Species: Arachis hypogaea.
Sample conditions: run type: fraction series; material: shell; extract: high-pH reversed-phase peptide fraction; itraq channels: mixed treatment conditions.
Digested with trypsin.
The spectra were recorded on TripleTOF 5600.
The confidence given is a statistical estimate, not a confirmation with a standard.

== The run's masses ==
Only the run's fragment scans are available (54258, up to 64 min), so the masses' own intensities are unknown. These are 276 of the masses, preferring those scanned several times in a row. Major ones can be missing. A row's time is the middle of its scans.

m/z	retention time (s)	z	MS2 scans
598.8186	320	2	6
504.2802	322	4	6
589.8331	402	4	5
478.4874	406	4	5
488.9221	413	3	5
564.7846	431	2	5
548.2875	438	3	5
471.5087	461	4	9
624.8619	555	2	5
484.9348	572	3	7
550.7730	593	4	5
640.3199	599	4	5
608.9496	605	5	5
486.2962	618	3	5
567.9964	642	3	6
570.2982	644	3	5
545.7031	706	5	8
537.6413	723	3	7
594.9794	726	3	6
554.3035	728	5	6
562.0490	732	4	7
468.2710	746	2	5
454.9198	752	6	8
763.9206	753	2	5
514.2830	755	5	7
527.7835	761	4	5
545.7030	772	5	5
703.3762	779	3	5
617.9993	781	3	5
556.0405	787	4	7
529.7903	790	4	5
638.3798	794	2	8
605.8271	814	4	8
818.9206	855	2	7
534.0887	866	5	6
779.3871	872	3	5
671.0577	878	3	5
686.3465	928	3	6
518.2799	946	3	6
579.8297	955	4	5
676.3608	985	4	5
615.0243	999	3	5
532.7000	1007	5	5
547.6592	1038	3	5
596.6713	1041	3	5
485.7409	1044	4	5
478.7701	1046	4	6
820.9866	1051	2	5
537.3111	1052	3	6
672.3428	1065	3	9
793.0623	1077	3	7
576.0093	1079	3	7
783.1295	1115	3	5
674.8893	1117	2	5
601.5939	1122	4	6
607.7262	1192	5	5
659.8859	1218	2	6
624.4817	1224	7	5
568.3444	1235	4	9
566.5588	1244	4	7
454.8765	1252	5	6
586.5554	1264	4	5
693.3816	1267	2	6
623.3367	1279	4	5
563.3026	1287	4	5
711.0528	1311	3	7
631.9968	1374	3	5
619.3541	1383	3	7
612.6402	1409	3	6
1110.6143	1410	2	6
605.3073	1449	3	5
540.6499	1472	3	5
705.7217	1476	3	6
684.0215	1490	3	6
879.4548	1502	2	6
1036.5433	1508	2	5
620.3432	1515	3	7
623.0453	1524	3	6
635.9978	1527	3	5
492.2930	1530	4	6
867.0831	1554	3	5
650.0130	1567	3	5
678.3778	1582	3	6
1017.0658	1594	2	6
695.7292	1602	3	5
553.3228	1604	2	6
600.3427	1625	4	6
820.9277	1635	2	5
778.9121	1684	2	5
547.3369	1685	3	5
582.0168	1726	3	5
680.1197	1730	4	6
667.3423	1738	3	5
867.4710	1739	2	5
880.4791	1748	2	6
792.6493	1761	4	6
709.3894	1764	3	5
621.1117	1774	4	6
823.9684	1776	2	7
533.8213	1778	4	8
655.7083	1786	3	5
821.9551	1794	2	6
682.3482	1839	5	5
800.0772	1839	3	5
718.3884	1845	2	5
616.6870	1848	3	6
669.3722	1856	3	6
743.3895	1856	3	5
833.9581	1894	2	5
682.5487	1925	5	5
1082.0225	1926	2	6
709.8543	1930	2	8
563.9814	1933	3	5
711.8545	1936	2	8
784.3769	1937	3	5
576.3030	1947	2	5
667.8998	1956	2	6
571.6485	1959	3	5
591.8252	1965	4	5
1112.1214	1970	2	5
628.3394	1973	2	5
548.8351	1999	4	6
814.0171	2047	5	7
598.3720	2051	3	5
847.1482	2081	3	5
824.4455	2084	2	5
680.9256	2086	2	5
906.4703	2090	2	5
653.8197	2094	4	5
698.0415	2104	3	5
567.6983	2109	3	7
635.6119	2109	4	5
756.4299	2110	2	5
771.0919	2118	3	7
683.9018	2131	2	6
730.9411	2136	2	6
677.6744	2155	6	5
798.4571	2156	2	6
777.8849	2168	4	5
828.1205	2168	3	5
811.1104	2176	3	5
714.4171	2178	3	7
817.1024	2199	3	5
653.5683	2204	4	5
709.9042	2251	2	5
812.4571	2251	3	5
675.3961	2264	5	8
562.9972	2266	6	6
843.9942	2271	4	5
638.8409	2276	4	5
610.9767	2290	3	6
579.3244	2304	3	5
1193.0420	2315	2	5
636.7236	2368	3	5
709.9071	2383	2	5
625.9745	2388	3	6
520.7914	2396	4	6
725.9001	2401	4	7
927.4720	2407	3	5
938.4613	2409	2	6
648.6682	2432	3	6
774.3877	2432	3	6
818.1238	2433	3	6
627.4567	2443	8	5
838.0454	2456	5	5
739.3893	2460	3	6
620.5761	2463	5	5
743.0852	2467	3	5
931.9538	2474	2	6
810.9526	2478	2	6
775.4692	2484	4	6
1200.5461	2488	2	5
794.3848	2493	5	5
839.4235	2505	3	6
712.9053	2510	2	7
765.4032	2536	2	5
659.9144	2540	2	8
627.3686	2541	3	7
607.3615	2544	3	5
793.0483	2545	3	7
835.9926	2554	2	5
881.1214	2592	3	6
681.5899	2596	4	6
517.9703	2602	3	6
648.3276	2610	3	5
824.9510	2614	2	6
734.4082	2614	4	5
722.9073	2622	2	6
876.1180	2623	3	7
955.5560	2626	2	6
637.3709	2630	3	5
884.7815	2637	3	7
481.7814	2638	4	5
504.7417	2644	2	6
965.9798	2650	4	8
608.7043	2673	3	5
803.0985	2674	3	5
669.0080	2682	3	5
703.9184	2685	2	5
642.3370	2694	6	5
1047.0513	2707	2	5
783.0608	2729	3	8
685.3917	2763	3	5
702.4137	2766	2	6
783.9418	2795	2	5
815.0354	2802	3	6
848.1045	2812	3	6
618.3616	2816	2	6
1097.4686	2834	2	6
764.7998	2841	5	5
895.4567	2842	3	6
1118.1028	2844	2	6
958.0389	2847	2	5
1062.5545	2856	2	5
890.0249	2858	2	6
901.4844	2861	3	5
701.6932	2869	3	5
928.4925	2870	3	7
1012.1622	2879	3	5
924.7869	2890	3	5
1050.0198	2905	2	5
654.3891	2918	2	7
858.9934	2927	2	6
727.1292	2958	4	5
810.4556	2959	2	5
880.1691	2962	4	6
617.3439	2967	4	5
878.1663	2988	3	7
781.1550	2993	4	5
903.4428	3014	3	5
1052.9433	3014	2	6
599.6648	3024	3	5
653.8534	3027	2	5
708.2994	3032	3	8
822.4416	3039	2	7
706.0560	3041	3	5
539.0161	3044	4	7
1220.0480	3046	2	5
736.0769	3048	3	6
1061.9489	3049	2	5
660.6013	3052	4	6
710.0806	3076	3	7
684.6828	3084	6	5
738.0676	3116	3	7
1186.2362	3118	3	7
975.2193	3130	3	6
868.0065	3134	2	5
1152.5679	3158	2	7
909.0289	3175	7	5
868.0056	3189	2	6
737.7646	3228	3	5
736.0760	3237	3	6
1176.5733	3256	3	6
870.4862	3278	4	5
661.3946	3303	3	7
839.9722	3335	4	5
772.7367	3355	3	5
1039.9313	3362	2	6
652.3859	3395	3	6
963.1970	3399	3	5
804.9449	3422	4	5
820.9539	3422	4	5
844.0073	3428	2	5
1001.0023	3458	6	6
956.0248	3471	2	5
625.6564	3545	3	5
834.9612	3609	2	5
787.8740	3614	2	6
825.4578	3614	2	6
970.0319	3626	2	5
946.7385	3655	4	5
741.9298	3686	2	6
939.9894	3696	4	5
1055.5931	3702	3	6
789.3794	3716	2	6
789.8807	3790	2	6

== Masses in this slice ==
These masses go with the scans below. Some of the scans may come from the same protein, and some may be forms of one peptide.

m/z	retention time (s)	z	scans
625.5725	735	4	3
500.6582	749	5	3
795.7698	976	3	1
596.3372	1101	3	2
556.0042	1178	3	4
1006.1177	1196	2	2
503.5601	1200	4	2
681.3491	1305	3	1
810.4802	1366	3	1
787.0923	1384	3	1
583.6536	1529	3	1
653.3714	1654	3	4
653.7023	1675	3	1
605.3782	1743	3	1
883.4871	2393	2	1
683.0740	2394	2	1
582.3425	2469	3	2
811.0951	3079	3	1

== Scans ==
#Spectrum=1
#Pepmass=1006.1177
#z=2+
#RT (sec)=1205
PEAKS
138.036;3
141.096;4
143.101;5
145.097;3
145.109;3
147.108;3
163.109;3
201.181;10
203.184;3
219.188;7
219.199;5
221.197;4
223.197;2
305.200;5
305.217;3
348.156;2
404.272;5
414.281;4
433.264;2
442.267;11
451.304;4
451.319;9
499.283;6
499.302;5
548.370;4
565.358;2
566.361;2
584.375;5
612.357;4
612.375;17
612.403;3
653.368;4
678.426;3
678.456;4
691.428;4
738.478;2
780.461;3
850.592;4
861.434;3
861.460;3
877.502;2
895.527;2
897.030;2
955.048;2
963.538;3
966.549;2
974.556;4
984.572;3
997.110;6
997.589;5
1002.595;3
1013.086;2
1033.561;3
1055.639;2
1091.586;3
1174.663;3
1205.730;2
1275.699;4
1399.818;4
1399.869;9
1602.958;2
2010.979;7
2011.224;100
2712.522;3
Candidates:
1. [+304.2054]-HGLPANIVVQLNK[+304.2054] (0.99)
From: Uncharacterized protein (Ahy_B08g094224, A0A444Y8H9)
Assignments:
- 414.281: a1
- 442.267: b1
- 451.319: y1
- 499.302: b2
- 565.358: y2
- 584.375: a3
- 612.375: b3
- 678.456: y3
- 691.428: b4-H2O
- 780.461: b5
- 997.110: p-H2O 2+
- 997.589: p-NH3 2+
- 1205.730: b9
- 1399.869: y10
- 2011.224: p

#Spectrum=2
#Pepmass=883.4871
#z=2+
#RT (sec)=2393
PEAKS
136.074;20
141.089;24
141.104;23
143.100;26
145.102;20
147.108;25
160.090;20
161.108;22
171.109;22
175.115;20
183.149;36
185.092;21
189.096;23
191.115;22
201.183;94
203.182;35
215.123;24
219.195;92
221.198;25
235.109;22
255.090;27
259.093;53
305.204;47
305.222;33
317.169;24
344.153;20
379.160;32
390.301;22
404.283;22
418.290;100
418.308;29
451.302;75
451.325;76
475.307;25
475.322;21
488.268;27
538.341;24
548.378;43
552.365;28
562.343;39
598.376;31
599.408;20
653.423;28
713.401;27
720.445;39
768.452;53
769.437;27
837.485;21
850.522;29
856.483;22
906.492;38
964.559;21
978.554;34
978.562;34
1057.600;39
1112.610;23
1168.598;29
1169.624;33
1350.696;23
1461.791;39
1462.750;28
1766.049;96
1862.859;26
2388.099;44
Candidates:
1. [+304.2054]-LGSASWFDFK[+304.2054] (0.99)
From: Pectate lyase superfamily protein domain-containing protein (Ahy_B06g080196, A0A444YHA7)
Assignments:
- 390.301: a1
- 418.290: b1
- 451.325: y1
- 475.322: b2
- 562.343: b3
- 598.376: y2
- 713.401: y3
- 906.492: b6
- 1168.598: b8

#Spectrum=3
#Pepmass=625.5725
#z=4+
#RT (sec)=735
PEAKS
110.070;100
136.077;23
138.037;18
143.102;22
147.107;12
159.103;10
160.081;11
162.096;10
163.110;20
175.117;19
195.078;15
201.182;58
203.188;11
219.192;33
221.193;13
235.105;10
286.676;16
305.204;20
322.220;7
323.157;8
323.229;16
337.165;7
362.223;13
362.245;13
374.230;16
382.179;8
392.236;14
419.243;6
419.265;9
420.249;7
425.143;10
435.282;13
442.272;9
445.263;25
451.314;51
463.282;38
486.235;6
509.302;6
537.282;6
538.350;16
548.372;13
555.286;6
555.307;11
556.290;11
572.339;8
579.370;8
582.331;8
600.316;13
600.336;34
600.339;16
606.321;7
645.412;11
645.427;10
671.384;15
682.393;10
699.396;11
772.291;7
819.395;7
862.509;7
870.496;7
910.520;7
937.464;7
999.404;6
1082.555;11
Candidates:
1. [+304.2054]-GTHVYAFAEHGN[+0.9840]DLGSSK[+304.2054] (0.90)
From: Uncharacterized protein (Ahy_B08g094224, A0A444Y8H9)
Assignments:
- 110.070: imm. H
- 136.077: imm. Y
- 435.282: a2
- 445.263: b2-H2O
- 451.314: y1
- 463.282: b2
- 538.350: y2
- 572.339: a3
- 582.331: b3-H2O
- 600.339: b3
- 682.393: y4
- 699.396: b4
- 819.395: y13 2+
- 910.520: y6
- 1082.555: y8

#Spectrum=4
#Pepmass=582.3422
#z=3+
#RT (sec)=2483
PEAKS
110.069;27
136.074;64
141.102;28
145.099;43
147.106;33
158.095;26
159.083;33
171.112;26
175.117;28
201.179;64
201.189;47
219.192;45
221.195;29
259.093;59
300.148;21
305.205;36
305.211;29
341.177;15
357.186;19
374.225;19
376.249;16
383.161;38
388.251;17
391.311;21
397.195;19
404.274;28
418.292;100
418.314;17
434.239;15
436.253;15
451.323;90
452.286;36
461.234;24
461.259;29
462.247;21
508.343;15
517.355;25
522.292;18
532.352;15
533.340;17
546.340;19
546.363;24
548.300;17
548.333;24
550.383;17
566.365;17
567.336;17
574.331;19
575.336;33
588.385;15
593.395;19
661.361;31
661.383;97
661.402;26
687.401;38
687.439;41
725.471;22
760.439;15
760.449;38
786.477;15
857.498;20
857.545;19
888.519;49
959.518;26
Candidates:
1. [+304.2054]-IQDVQAVLISAQR (0.99)
From: Protein TPLATE (Ahy_B06g084846, A0A444YSY4)
Assignments:
- 158.095: y1-NH3
- 175.117: y1
- 305.211: whole tag
- 357.186: y3-NH3
- 418.292: b1
- 546.363: b2
- 574.331: y5
- 661.383: b3
- 760.449: b4
- 786.477: y7
- 888.519: b5

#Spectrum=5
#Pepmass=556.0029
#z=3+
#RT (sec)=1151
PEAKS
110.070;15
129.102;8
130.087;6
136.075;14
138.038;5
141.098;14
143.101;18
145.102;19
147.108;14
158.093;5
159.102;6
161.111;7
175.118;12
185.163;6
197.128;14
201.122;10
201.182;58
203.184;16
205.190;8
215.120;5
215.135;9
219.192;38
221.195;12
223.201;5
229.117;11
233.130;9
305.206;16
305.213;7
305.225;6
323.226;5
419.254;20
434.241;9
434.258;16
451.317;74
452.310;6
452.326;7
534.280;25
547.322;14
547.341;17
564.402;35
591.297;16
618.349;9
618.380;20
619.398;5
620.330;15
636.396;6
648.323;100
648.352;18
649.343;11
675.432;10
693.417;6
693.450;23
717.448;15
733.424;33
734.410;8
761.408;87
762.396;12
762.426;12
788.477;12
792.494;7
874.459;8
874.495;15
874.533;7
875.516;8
Candidates:
1. [+304.2054]-NDGGIIVEIK[+304.2054] (0.99)
From: Uncharacterized protein (Ahy_B08g094224, A0A444Y8H9)
Assignments:
- 305.213: whole tag
- 419.254: b1
- 451.317: y1
- 534.280: b2
- 564.402: y2
- 591.297: b3
- 620.330: a4
- 648.323: b4
- 675.432: y3-H2O
- 761.408: b5
- 874.495: b6

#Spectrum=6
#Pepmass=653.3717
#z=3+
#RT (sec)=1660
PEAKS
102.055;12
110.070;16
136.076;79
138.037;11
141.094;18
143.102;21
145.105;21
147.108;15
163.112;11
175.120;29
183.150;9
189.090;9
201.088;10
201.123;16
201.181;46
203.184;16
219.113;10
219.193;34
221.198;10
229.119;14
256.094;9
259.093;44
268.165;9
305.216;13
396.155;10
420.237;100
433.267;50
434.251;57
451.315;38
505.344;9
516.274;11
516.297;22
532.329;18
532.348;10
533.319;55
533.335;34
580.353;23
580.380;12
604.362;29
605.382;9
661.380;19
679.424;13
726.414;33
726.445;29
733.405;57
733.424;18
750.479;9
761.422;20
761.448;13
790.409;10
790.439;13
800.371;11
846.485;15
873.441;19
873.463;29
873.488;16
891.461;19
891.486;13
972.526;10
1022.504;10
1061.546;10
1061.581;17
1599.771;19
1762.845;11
Candidates:
1. [+304.2054]-QVEETVAFAVEK[+304.2054] (0.99)
From: Short-chain dehydrogenase reductase 3b (Ahy_B06g080759, A0A444YIY0)
Assignments:
- 102.055: imm. E
- 433.267: b1
- 451.315: y1
- 532.348: b2
- 580.353: y2
- 661.380: b3
- 679.424: y3
- 733.424: y4-NH3
- 750.479: y4
- 790.439: b4
- 873.463: b5-H2O
- 891.461: b5
- 972.526: b6-H2O
- 1061.581: b7
Likely also present: [+304.2054]-DIAELYGSESSLEAIEEHRR (4+), giving y1 175.120, b2 533.319, b3 604.362, b4 733.405, b5 846.485, y14 1599.771

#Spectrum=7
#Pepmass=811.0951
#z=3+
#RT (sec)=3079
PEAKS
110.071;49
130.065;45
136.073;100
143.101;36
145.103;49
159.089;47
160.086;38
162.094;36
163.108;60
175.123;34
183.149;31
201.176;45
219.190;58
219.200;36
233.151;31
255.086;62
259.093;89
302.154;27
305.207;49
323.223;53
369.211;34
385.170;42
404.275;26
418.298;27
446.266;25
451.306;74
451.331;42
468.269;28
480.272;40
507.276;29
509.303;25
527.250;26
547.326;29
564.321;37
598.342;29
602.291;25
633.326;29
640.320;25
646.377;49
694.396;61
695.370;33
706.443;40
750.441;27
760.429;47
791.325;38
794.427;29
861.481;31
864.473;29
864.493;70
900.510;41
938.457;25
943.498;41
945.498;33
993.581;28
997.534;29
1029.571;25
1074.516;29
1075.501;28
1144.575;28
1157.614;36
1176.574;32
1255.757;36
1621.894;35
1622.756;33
Candidates:
1. [+304.2054]-NQVGGWTEVYEGLTFATVR (0.90)
From: Carboxypeptidase (Ahy_B04g073161, A0A444ZPW7)
Assignments:
- 136.073: imm. Y
- 159.089: imm. W
- 446.266: y4
- 646.377: b3
- 694.396: y6
- 760.429: b5
- 864.493: y8
- 1176.574: b8

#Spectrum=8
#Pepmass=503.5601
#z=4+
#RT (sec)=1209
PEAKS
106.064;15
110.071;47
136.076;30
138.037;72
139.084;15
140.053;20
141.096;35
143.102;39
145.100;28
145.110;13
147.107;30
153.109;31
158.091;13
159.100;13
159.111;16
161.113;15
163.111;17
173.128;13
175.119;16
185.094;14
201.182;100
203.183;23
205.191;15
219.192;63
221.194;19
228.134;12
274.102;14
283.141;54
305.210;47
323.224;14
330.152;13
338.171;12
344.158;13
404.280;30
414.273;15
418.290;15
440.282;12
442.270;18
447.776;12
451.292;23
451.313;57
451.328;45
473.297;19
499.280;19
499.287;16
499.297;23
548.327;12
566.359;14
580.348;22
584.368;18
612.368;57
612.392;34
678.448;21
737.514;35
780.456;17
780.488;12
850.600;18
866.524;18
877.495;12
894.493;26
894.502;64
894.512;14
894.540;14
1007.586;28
The same neutral mass as scan 1, at another charge and at about the same time. The peaks in common include that scan's b1, b2, b3, b5, y1 and y3.
Candidates:
1. [+304.2054]-HGLPANIVVQLNK[+304.2054] (0.99)
From: Uncharacterized protein (Ahy_B08g094224, A0A444Y8H9)
Assignments:
- 110.071: imm. H
- 305.210: whole tag
- 414.273: a1
- 442.270: b1
- 451.313: y1
- 499.297: b2
- 548.327: y2-NH3
- 584.368: a3
- 612.368: b3
- 678.448: y3
- 780.456: b5
- 877.495: b6-NH3
- 894.512: b6
- 1007.586: b7

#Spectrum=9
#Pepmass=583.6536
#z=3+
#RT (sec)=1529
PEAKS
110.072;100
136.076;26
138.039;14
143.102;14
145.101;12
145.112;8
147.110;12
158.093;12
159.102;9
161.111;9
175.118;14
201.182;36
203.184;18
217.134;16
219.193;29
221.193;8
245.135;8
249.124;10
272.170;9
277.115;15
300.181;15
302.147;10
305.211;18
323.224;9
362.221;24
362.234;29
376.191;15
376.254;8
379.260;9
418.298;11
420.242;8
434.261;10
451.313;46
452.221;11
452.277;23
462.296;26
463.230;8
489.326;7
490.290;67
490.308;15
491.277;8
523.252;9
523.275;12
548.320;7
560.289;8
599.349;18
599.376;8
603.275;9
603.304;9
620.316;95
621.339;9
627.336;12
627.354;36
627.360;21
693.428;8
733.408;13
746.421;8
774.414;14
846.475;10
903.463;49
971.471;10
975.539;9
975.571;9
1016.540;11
Candidates:
1. [+304.2054]-GQHFELIPFGSGR (0.50)
2. [+304.2054]-GQHFELLPFGSGR (0.50)
I/L variants: identical fragment masses.
From: Cytochrome P450 (Ahy_A05g022440, A0A445D0N9)
Assignments (best match):
- 110.072: imm. H
- 158.093: y1-NH3
- 175.118: y1
- 249.124: internal FE-CO
- 277.115: internal FE
- 302.147: y3-NH3
- 305.211: whole tag
- 362.234: b1
- 376.191: y4
- 462.296: a2
- 490.290: b2
- 523.252: y5
- 599.349: a3
- 620.316: y6
- 627.354: b3
- 733.408: y7
- 746.421: a4
- 774.414: b4
- 846.475: y8
- 903.463: b5
- 975.539: y9
- 1016.540: b6

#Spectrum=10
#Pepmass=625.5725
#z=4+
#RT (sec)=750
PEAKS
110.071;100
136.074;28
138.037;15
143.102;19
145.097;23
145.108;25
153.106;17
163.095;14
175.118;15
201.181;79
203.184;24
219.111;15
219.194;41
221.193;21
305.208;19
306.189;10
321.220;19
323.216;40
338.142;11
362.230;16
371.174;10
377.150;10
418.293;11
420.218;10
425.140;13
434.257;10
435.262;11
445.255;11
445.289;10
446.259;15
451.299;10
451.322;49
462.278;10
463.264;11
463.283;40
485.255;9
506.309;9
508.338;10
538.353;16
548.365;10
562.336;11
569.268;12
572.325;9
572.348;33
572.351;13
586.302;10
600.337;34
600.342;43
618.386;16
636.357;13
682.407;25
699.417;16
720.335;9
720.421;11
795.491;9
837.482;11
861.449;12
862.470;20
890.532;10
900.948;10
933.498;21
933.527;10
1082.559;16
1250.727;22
The same precursor as scan 3 and at about the same time. Recurring here: that scan's b2, b3, y1, y2, y4 and y8.
Candidates:
1. [+304.2054]-GTHVYAFAEHGN[+0.9840]DLGSSK[+304.2054] (0.90)
From: Uncharacterized protein (Ahy_B08g094224, A0A444Y8H9)
Assignments:
- 110.071: imm. H
- 136.074: imm. Y
- 362.230: b1
- 425.140: internal HGN[+0.9840]D
- 451.322: y1
- 463.283: b2
- 538.353: y2
- 572.348: a3
- 600.342: b3
- 682.407: y4
- 699.417: b4
- 795.491: y5
- 862.470: b5
- 900.948: y14 2+
- 933.498: b6
- 1082.559: y8

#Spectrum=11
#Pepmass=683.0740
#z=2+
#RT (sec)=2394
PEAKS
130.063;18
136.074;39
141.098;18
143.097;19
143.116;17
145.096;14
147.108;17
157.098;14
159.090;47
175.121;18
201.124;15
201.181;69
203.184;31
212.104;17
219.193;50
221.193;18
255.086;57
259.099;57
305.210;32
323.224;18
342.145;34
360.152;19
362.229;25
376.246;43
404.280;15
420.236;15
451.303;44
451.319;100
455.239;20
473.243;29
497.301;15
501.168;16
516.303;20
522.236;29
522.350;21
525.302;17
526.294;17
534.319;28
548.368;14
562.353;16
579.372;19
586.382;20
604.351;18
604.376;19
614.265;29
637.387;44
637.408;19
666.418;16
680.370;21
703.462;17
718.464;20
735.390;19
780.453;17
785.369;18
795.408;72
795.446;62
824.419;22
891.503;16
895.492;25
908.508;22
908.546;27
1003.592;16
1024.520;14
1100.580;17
Candidates: not identified

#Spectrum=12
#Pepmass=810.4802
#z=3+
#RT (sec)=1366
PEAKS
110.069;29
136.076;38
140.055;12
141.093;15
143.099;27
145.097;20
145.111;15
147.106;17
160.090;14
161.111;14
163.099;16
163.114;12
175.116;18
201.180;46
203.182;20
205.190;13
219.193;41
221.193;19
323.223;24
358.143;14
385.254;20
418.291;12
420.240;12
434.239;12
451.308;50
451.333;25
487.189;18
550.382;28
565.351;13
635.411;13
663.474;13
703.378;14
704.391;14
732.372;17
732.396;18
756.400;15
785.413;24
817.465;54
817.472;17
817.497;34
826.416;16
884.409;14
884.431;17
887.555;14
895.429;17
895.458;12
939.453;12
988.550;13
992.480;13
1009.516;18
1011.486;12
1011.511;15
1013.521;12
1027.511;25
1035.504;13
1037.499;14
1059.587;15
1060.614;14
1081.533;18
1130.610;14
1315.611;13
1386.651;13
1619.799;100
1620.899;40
Candidates: unidentified

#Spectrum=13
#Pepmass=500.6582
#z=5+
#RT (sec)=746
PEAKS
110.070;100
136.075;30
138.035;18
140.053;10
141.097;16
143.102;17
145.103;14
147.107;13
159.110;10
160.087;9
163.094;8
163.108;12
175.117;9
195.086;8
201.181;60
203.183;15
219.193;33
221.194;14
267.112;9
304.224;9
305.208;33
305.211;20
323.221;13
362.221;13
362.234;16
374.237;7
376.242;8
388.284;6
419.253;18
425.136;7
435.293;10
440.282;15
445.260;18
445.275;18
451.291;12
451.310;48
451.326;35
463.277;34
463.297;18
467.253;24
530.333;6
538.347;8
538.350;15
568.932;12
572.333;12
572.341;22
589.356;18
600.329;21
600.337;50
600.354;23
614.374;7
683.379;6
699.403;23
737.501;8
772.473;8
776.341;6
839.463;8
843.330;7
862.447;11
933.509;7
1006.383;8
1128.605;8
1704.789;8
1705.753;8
The same neutral mass as scan 3, at another charge and at about the same time. Shared peaks include scan 3's b2, b3, b4 and y2.
Candidates:
1. [+304.2054]-GTHVYAFAEHGN[+0.9840]DLGSSK[+304.2054] (0.65)
2. [+304.2054]-GTHVYAFAEHGNDLGSSK[+304.2054] isolated at M+1 (0.05)
3. something unlisted (0.30)
The 1 Da shift has two readings: isotope or deamidation.
From: Uncharacterized protein (Ahy_B08g094224, A0A444Y8H9), if the peptide is right
Assignments (best match):
- 110.070: imm. H
- 136.075: imm. Y
- 305.211: whole tag
- 362.234: b1
- 435.293: a2
- 445.275: b2-H2O
- 463.277: b2
- 467.253: b6 2+
- 538.350: y2
- 568.932: b13 3+
- 572.341: a3
- 600.337: b3
- 699.403: b4
- 933.509: b6
- 1704.789: b13

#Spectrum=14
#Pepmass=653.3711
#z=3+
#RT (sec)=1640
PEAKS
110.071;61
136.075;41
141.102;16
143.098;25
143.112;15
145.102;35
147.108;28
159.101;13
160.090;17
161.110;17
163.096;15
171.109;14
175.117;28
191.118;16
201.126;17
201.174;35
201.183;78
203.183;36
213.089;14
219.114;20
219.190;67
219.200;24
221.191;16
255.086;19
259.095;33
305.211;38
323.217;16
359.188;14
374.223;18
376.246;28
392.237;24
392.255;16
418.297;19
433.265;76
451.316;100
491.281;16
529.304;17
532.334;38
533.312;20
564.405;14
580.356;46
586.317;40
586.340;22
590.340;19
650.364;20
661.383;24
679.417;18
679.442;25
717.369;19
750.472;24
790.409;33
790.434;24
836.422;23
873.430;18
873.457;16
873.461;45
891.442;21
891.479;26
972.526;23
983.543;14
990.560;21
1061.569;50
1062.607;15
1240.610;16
The same precursor as scan 6 and at about the same time. The peaks in common include scan 6's b3, b4, b5, b7, y1, y2, y3 and y4.
Candidates:
1. [+304.2054]-QVEETVAFAVEK[+304.2054] (0.99)
From: Short-chain dehydrogenase reductase 3b (Ahy_B06g080759, A0A444YIY0)
Assignments:
- 305.211: whole tag
- 433.265: b1
- 451.316: y1
- 532.334: b2
- 580.356: y2
- 661.383: b3
- 679.417: y3
- 750.472: y4
- 790.434: b4
- 873.461: b5-H2O
- 891.479: b5
- 972.526: b6-H2O
- 990.560: b6
- 1061.569: b7

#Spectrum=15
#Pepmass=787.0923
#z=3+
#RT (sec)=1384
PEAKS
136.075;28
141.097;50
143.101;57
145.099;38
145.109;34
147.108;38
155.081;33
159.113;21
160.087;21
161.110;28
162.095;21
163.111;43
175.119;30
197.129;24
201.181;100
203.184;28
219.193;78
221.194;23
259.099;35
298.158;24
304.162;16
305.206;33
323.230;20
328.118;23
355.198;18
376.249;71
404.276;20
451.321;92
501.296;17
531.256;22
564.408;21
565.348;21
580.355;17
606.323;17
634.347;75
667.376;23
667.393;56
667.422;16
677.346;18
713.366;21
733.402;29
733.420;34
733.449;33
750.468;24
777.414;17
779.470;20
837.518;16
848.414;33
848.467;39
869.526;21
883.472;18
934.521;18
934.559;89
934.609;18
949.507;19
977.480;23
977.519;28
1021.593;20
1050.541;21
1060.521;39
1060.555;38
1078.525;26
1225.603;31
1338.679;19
Candidates:
1. [+304.2054]-ASGNVDETFLSPGISEK[+304.2054] (0.99)
From: AAA+ ATPase domain-containing protein (Ahy_B06g085269, A0A444YU04)
Assignments:
- 355.198: internal LSPG
- 376.249: b1
- 451.321: y1
- 580.355: y2
- 634.347: b4
- 667.393: y3
- 733.420: b5
- 934.559: y6
- 977.480: b7
- 1021.593: y7
- 1050.541: a8
- 1060.521: b8-H2O
- 1078.525: b8
- 1225.603: b9
- 1338.679: b10

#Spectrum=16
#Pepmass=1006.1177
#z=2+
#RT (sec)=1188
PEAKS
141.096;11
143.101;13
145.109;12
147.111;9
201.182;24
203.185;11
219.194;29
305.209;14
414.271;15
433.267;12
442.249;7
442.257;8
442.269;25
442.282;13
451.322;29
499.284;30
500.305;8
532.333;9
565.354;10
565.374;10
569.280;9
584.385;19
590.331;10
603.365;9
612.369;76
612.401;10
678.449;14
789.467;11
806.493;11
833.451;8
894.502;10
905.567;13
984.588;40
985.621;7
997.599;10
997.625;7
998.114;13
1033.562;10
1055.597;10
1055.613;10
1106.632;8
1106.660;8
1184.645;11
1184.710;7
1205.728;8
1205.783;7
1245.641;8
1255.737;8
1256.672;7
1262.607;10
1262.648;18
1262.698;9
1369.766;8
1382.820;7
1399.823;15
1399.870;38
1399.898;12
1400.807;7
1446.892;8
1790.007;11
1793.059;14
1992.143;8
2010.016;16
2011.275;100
The same precursor as scan 1 and at about the same time. Recurring here: scan 1's b1, b3, b9, y1, y2, y3 and y10.
Candidates:
1. [+304.2054]-HGLPANIVVQLNK[+304.2054] (0.99)
From: Uncharacterized protein (Ahy_B08g094224, A0A444Y8H9)
Assignments:
- 305.209: whole tag
- 414.271: a1
- 442.269: b1
- 451.322: y1
- 499.284: b2
- 565.354: y2
- 584.385: a3
- 603.365: b9 2+
- 612.369: b3
- 678.449: y3
- 789.467: y4-NH3
- 806.493: y4
- 894.502: b6
- 905.567: y5
- 997.599: p-NH3 2+
- 1106.660: b8
- 1205.728: b9
- 1382.820: y10-NH3
- 1399.870: y10
- 1446.892: b11

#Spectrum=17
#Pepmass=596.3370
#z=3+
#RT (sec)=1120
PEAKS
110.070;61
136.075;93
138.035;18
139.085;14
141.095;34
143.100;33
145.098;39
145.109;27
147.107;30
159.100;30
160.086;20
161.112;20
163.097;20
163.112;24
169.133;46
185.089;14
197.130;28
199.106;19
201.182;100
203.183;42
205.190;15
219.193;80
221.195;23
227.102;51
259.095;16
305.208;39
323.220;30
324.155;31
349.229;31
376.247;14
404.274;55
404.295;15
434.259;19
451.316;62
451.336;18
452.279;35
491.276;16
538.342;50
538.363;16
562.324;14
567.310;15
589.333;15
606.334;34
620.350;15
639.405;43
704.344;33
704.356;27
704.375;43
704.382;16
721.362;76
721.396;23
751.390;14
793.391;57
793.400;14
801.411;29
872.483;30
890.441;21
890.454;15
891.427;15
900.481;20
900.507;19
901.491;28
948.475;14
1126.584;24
Candidates:
1. [+304.2054]-VSDDLNSITSK[+304.2054] (0.99)
From: Protein TPLATE (Ahy_B06g084846, A0A444YSY4)
Assignments:
- 305.208: whole tag
- 404.274: b1
- 451.316: y1
- 538.342: y2
- 606.334: b3
- 639.405: y3
- 721.362: b4
- 948.475: b6

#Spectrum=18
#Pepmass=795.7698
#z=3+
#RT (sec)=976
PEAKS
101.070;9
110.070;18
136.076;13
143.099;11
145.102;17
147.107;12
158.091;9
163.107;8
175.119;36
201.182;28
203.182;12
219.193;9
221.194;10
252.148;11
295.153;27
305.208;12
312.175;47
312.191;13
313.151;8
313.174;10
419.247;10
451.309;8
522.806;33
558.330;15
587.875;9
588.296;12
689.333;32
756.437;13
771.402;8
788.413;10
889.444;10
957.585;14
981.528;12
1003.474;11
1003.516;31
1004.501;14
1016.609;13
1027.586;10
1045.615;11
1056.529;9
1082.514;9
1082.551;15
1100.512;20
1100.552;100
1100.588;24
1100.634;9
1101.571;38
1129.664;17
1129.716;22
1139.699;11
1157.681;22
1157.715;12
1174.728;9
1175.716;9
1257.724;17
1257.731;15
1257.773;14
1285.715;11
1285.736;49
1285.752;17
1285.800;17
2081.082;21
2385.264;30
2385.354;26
Candidates:
1. [+304.2054]-GGRPTLASLQPGGTVTFEHR (0.99)
From: Uncharacterized protein (Ahy_B08g094224, A0A444Y8H9)
Assignments:
- 101.070: imm. Q
- 110.070: imm. H
- 158.091: y1-NH3
- 175.119: y1
- 295.153: y2-NH3
- 312.175: y2
- 312.191: internal PTL
- 313.151: internal PGGT
- 522.806: b8 2+
- 558.330: b3-NH3
- 588.296: y4
- 689.333: y5
- 756.437: b5-NH3
- 788.413: y6
- 889.444: y7
- 957.585: b7
- 1003.516: y9
- 1027.586: b8-NH3
- 1082.551: y10-H2O
- 1100.552: y10
- 1139.699: b9-H2O
- 1157.681: b9
- 1285.752: b10

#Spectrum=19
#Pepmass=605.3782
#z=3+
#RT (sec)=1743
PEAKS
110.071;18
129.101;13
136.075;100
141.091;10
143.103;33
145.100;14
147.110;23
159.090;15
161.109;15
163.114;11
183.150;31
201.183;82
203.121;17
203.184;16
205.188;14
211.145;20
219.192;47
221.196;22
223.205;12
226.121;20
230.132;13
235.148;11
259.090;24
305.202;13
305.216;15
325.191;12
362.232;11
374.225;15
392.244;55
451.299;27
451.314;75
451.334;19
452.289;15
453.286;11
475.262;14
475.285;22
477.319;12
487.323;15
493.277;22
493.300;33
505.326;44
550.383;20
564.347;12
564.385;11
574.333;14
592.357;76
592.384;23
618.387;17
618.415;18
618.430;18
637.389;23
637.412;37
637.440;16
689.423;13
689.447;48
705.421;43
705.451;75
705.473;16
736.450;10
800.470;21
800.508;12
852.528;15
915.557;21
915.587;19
Candidates:
1. [+304.2054]-STVLPIVYSVK[+304.2054] (0.99)
From: Protein TPLATE (Ahy_B06g084846, A0A444YSY4)
Assignments:
- 136.075: imm. Y
- 392.244: b1
- 451.314: y1
- 475.285: b2-H2O
- 493.300: b2
- 550.383: y2
- 592.357: b3
- 637.412: y3
- 705.451: b4
- 800.470: y4
- 915.587: b6

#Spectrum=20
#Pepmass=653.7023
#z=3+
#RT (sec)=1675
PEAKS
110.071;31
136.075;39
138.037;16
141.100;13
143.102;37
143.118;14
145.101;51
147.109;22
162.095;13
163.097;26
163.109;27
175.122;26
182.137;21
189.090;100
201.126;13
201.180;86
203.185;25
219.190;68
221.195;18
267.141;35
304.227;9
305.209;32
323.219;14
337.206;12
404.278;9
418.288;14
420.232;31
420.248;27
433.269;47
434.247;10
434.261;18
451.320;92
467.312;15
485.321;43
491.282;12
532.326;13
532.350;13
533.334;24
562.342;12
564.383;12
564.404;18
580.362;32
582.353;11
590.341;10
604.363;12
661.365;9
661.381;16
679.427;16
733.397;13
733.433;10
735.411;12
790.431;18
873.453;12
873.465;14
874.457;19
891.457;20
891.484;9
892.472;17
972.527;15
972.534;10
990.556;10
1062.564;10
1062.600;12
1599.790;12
Candidates:
1. [+304.2054]-QVEETVAFAVEK[+304.2054] isolated at M+1 (0.75)
2. something unlisted (0.25)
From: Short-chain dehydrogenase reductase 3b (Ahy_B06g080759, A0A444YIY0), if the peptide is right
Assignments:
- 433.269: b1
- 451.320: y1
- 532.350: b2
- 562.342: y2-H2O
- 580.362: y2
- 661.381: b3
- 679.427: y3
- 733.433: y4-NH3
- 790.431: b4
- 873.465: b5-H2O
- 874.457: b5-NH3
- 891.484: b5
- 972.527: b6-H2O
- 990.556: b6

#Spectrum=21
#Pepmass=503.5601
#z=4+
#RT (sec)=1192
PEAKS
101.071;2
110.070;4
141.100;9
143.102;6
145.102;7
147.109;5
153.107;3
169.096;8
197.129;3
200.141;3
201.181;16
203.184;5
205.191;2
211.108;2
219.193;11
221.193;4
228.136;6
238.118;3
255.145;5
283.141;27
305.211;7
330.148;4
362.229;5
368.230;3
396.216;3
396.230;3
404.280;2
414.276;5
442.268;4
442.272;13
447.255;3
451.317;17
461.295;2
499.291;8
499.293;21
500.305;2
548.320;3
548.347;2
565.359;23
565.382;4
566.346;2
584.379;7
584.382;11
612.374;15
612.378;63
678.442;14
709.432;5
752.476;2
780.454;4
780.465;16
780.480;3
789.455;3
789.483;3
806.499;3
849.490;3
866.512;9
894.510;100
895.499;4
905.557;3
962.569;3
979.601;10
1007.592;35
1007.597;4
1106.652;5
The same precursor as scan 8 and at about the same time. Recurring here: that scan's b1, b2, b3, b5, b6, b7, y1 and y3.
Candidates:
1. [+304.2054]-HGLPANIVVQLNK[+304.2054] (0.99)
From: Uncharacterized protein (Ahy_B08g094224, A0A444Y8H9)
Assignments:
- 101.071: imm. Q
- 110.070: imm. H
- 169.096: internal PA
- 200.141: internal NI-CO
- 228.136: internal NI
- 283.141: internal PAN
- 305.211: whole tag
- 414.276: a1
- 442.272: b1
- 451.317: y1
- 499.293: b2
- 565.359: y2
- 584.382: a3
- 612.378: b3
- 678.442: y3
- 709.432: b4
- 780.465: b5
- 789.483: y4-NH3
- 806.499: y4
- 866.512: a6
- 894.510: b6
- 905.557: y5
- 979.601: a7
- 1007.592: b7
- 1106.652: b8

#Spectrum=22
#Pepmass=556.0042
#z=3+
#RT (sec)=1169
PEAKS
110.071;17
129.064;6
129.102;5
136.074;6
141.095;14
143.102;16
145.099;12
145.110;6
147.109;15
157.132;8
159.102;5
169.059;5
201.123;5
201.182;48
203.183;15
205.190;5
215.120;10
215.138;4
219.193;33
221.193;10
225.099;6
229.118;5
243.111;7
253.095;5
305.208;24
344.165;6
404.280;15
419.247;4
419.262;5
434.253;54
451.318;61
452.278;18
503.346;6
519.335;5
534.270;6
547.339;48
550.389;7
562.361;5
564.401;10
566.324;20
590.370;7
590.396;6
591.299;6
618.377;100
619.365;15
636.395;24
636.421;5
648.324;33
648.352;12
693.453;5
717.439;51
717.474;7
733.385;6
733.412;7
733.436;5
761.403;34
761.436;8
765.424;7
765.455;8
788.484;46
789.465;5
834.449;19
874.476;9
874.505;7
Same precursor as scan 5 and at about the same time. The peaks in common include that scan's b1, b3, b4, b5, b6, y1 and y2.
Candidates:
1. [+304.2054]-NDGGIIVEIK[+304.2054] (0.95)
From: Uncharacterized protein (Ahy_B08g094224, A0A444Y8H9)
Assignments:
- 419.262: b1
- 451.318: y1
- 564.401: y2
- 591.299: b3
- 648.324: b4
- 693.453: y3
- 733.412: a5
- 761.403: b5
- 874.505: b6
Likely also present: [+304.2054]-ELAVAIEGQK[+304.2054] (3+), giving b2 547.339, b3 618.377, y3 636.395, b4 717.439, b5 788.484

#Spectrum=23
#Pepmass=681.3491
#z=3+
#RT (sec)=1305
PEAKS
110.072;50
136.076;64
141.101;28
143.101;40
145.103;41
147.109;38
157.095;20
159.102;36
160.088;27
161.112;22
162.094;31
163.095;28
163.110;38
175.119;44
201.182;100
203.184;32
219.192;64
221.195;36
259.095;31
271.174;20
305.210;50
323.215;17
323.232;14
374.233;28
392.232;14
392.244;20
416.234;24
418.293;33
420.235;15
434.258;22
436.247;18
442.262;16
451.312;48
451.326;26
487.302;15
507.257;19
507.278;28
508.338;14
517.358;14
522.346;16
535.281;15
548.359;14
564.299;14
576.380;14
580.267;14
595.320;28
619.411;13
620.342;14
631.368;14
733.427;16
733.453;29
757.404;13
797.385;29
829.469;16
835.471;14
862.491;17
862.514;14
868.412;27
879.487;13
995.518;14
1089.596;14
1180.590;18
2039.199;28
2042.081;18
Candidates:
1. [+304.2054]-SLLDEPSQADSSLYGR (0.90)
From: Uncharacterized protein (Ahy_A08g038031, A0A445BSP2)
Assignments:
- 136.076: imm. Y
- 175.119: y1
- 305.210: whole tag
- 392.244: b1
- 595.320: y5
- 733.427: b4
- 797.385: y7
- 862.491: b5
- 868.412: y8

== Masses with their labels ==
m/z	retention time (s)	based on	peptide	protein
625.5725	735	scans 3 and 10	[+304.2054]-GTHVYAFAEHGN[+0.9840]DLGSSK[+304.2054]	Uncharacterized protein (A0A444Y8H9)
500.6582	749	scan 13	[+304.2054]-GTHVYAFAEHGN[+0.9840]DLGSSK[+304.2054] (uncertain)	Uncharacterized protein (A0A444Y8H9), if the peptide is right
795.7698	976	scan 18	[+304.2054]-GGRPTLASLQPGGTVTFEHR	Uncharacterized protein (A0A444Y8H9)
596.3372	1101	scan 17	[+304.2054]-VSDDLNSITSK[+304.2054]	Protein TPLATE (A0A444YSY4)
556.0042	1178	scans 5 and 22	[+304.2054]-NDGGIIVEIK[+304.2054]	Uncharacterized protein (A0A444Y8H9)
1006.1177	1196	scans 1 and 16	[+304.2054]-HGLPANIVVQLNK[+304.2054]	Uncharacterized protein (A0A444Y8H9)
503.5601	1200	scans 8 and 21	[+304.2054]-HGLPANIVVQLNK[+304.2054]	Uncharacterized protein (A0A444Y8H9)
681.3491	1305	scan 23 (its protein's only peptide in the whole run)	[+304.2054]-SLLDEPSQADSSLYGR	Uncharacterized protein (A0A445BSP2) (rests on one peptide)
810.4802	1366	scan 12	not assigned	-
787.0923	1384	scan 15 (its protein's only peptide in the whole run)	[+304.2054]-ASGNVDETFLSPGISEK[+304.2054]	AAA+ ATPase domain-containing protein (A0A444YU04) (rests on one peptide)
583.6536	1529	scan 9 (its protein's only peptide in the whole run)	[+304.2054]-GQHFELIPFGSGR (I or L uncertain)	Cytochrome P450 (A0A445D0N9) (rests on one peptide)
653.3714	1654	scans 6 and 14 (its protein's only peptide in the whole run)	[+304.2054]-QVEETVAFAVEK[+304.2054]	Short-chain dehydrogenase reductase 3b (A0A444YIY0) (rests on one peptide)
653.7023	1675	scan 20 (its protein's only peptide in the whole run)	[+304.2054]-QVEETVAFAVEK[+304.2054] isolated at M+1 (uncertain)	Short-chain dehydrogenase reductase 3b (A0A444YIY0), if the peptide is right (rests on one peptide)
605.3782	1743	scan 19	[+304.2054]-STVLPIVYSVK[+304.2054]	Protein TPLATE (A0A444YSY4)
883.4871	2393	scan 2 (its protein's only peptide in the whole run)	[+304.2054]-LGSASWFDFK[+304.2054]	Pectate lyase superfamily protein domain-containing protein (A0A444YHA7) (rests on one peptide)
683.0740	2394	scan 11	not assigned	-
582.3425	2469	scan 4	[+304.2054]-IQDVQAVLISAQR	Protein TPLATE (A0A444YSY4)
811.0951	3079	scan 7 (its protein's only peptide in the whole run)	[+304.2054]-NQVGGWTEVYEGLTFATVR	Carboxypeptidase (A0A444ZPW7) (rests on one peptide)

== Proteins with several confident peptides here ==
- Scans 1, 3, 5, 8, 10, 16, 18, 21 and 22: 4 peptides of Uncharacterized protein (Ahy_B08g094224, A0A444Y8H9). These scans cover residues 575-587, 859-868, 890-909 and 1174-1191 of its 1308 residues. Scan 13 may belong here too.
- Scans 4, 17 and 19: 3 peptides of Protein TPLATE (Ahy_B06g084846, A0A444YSY4). These scans cover residues 250-260, 441-451 and 636-648 of its 1159 residues.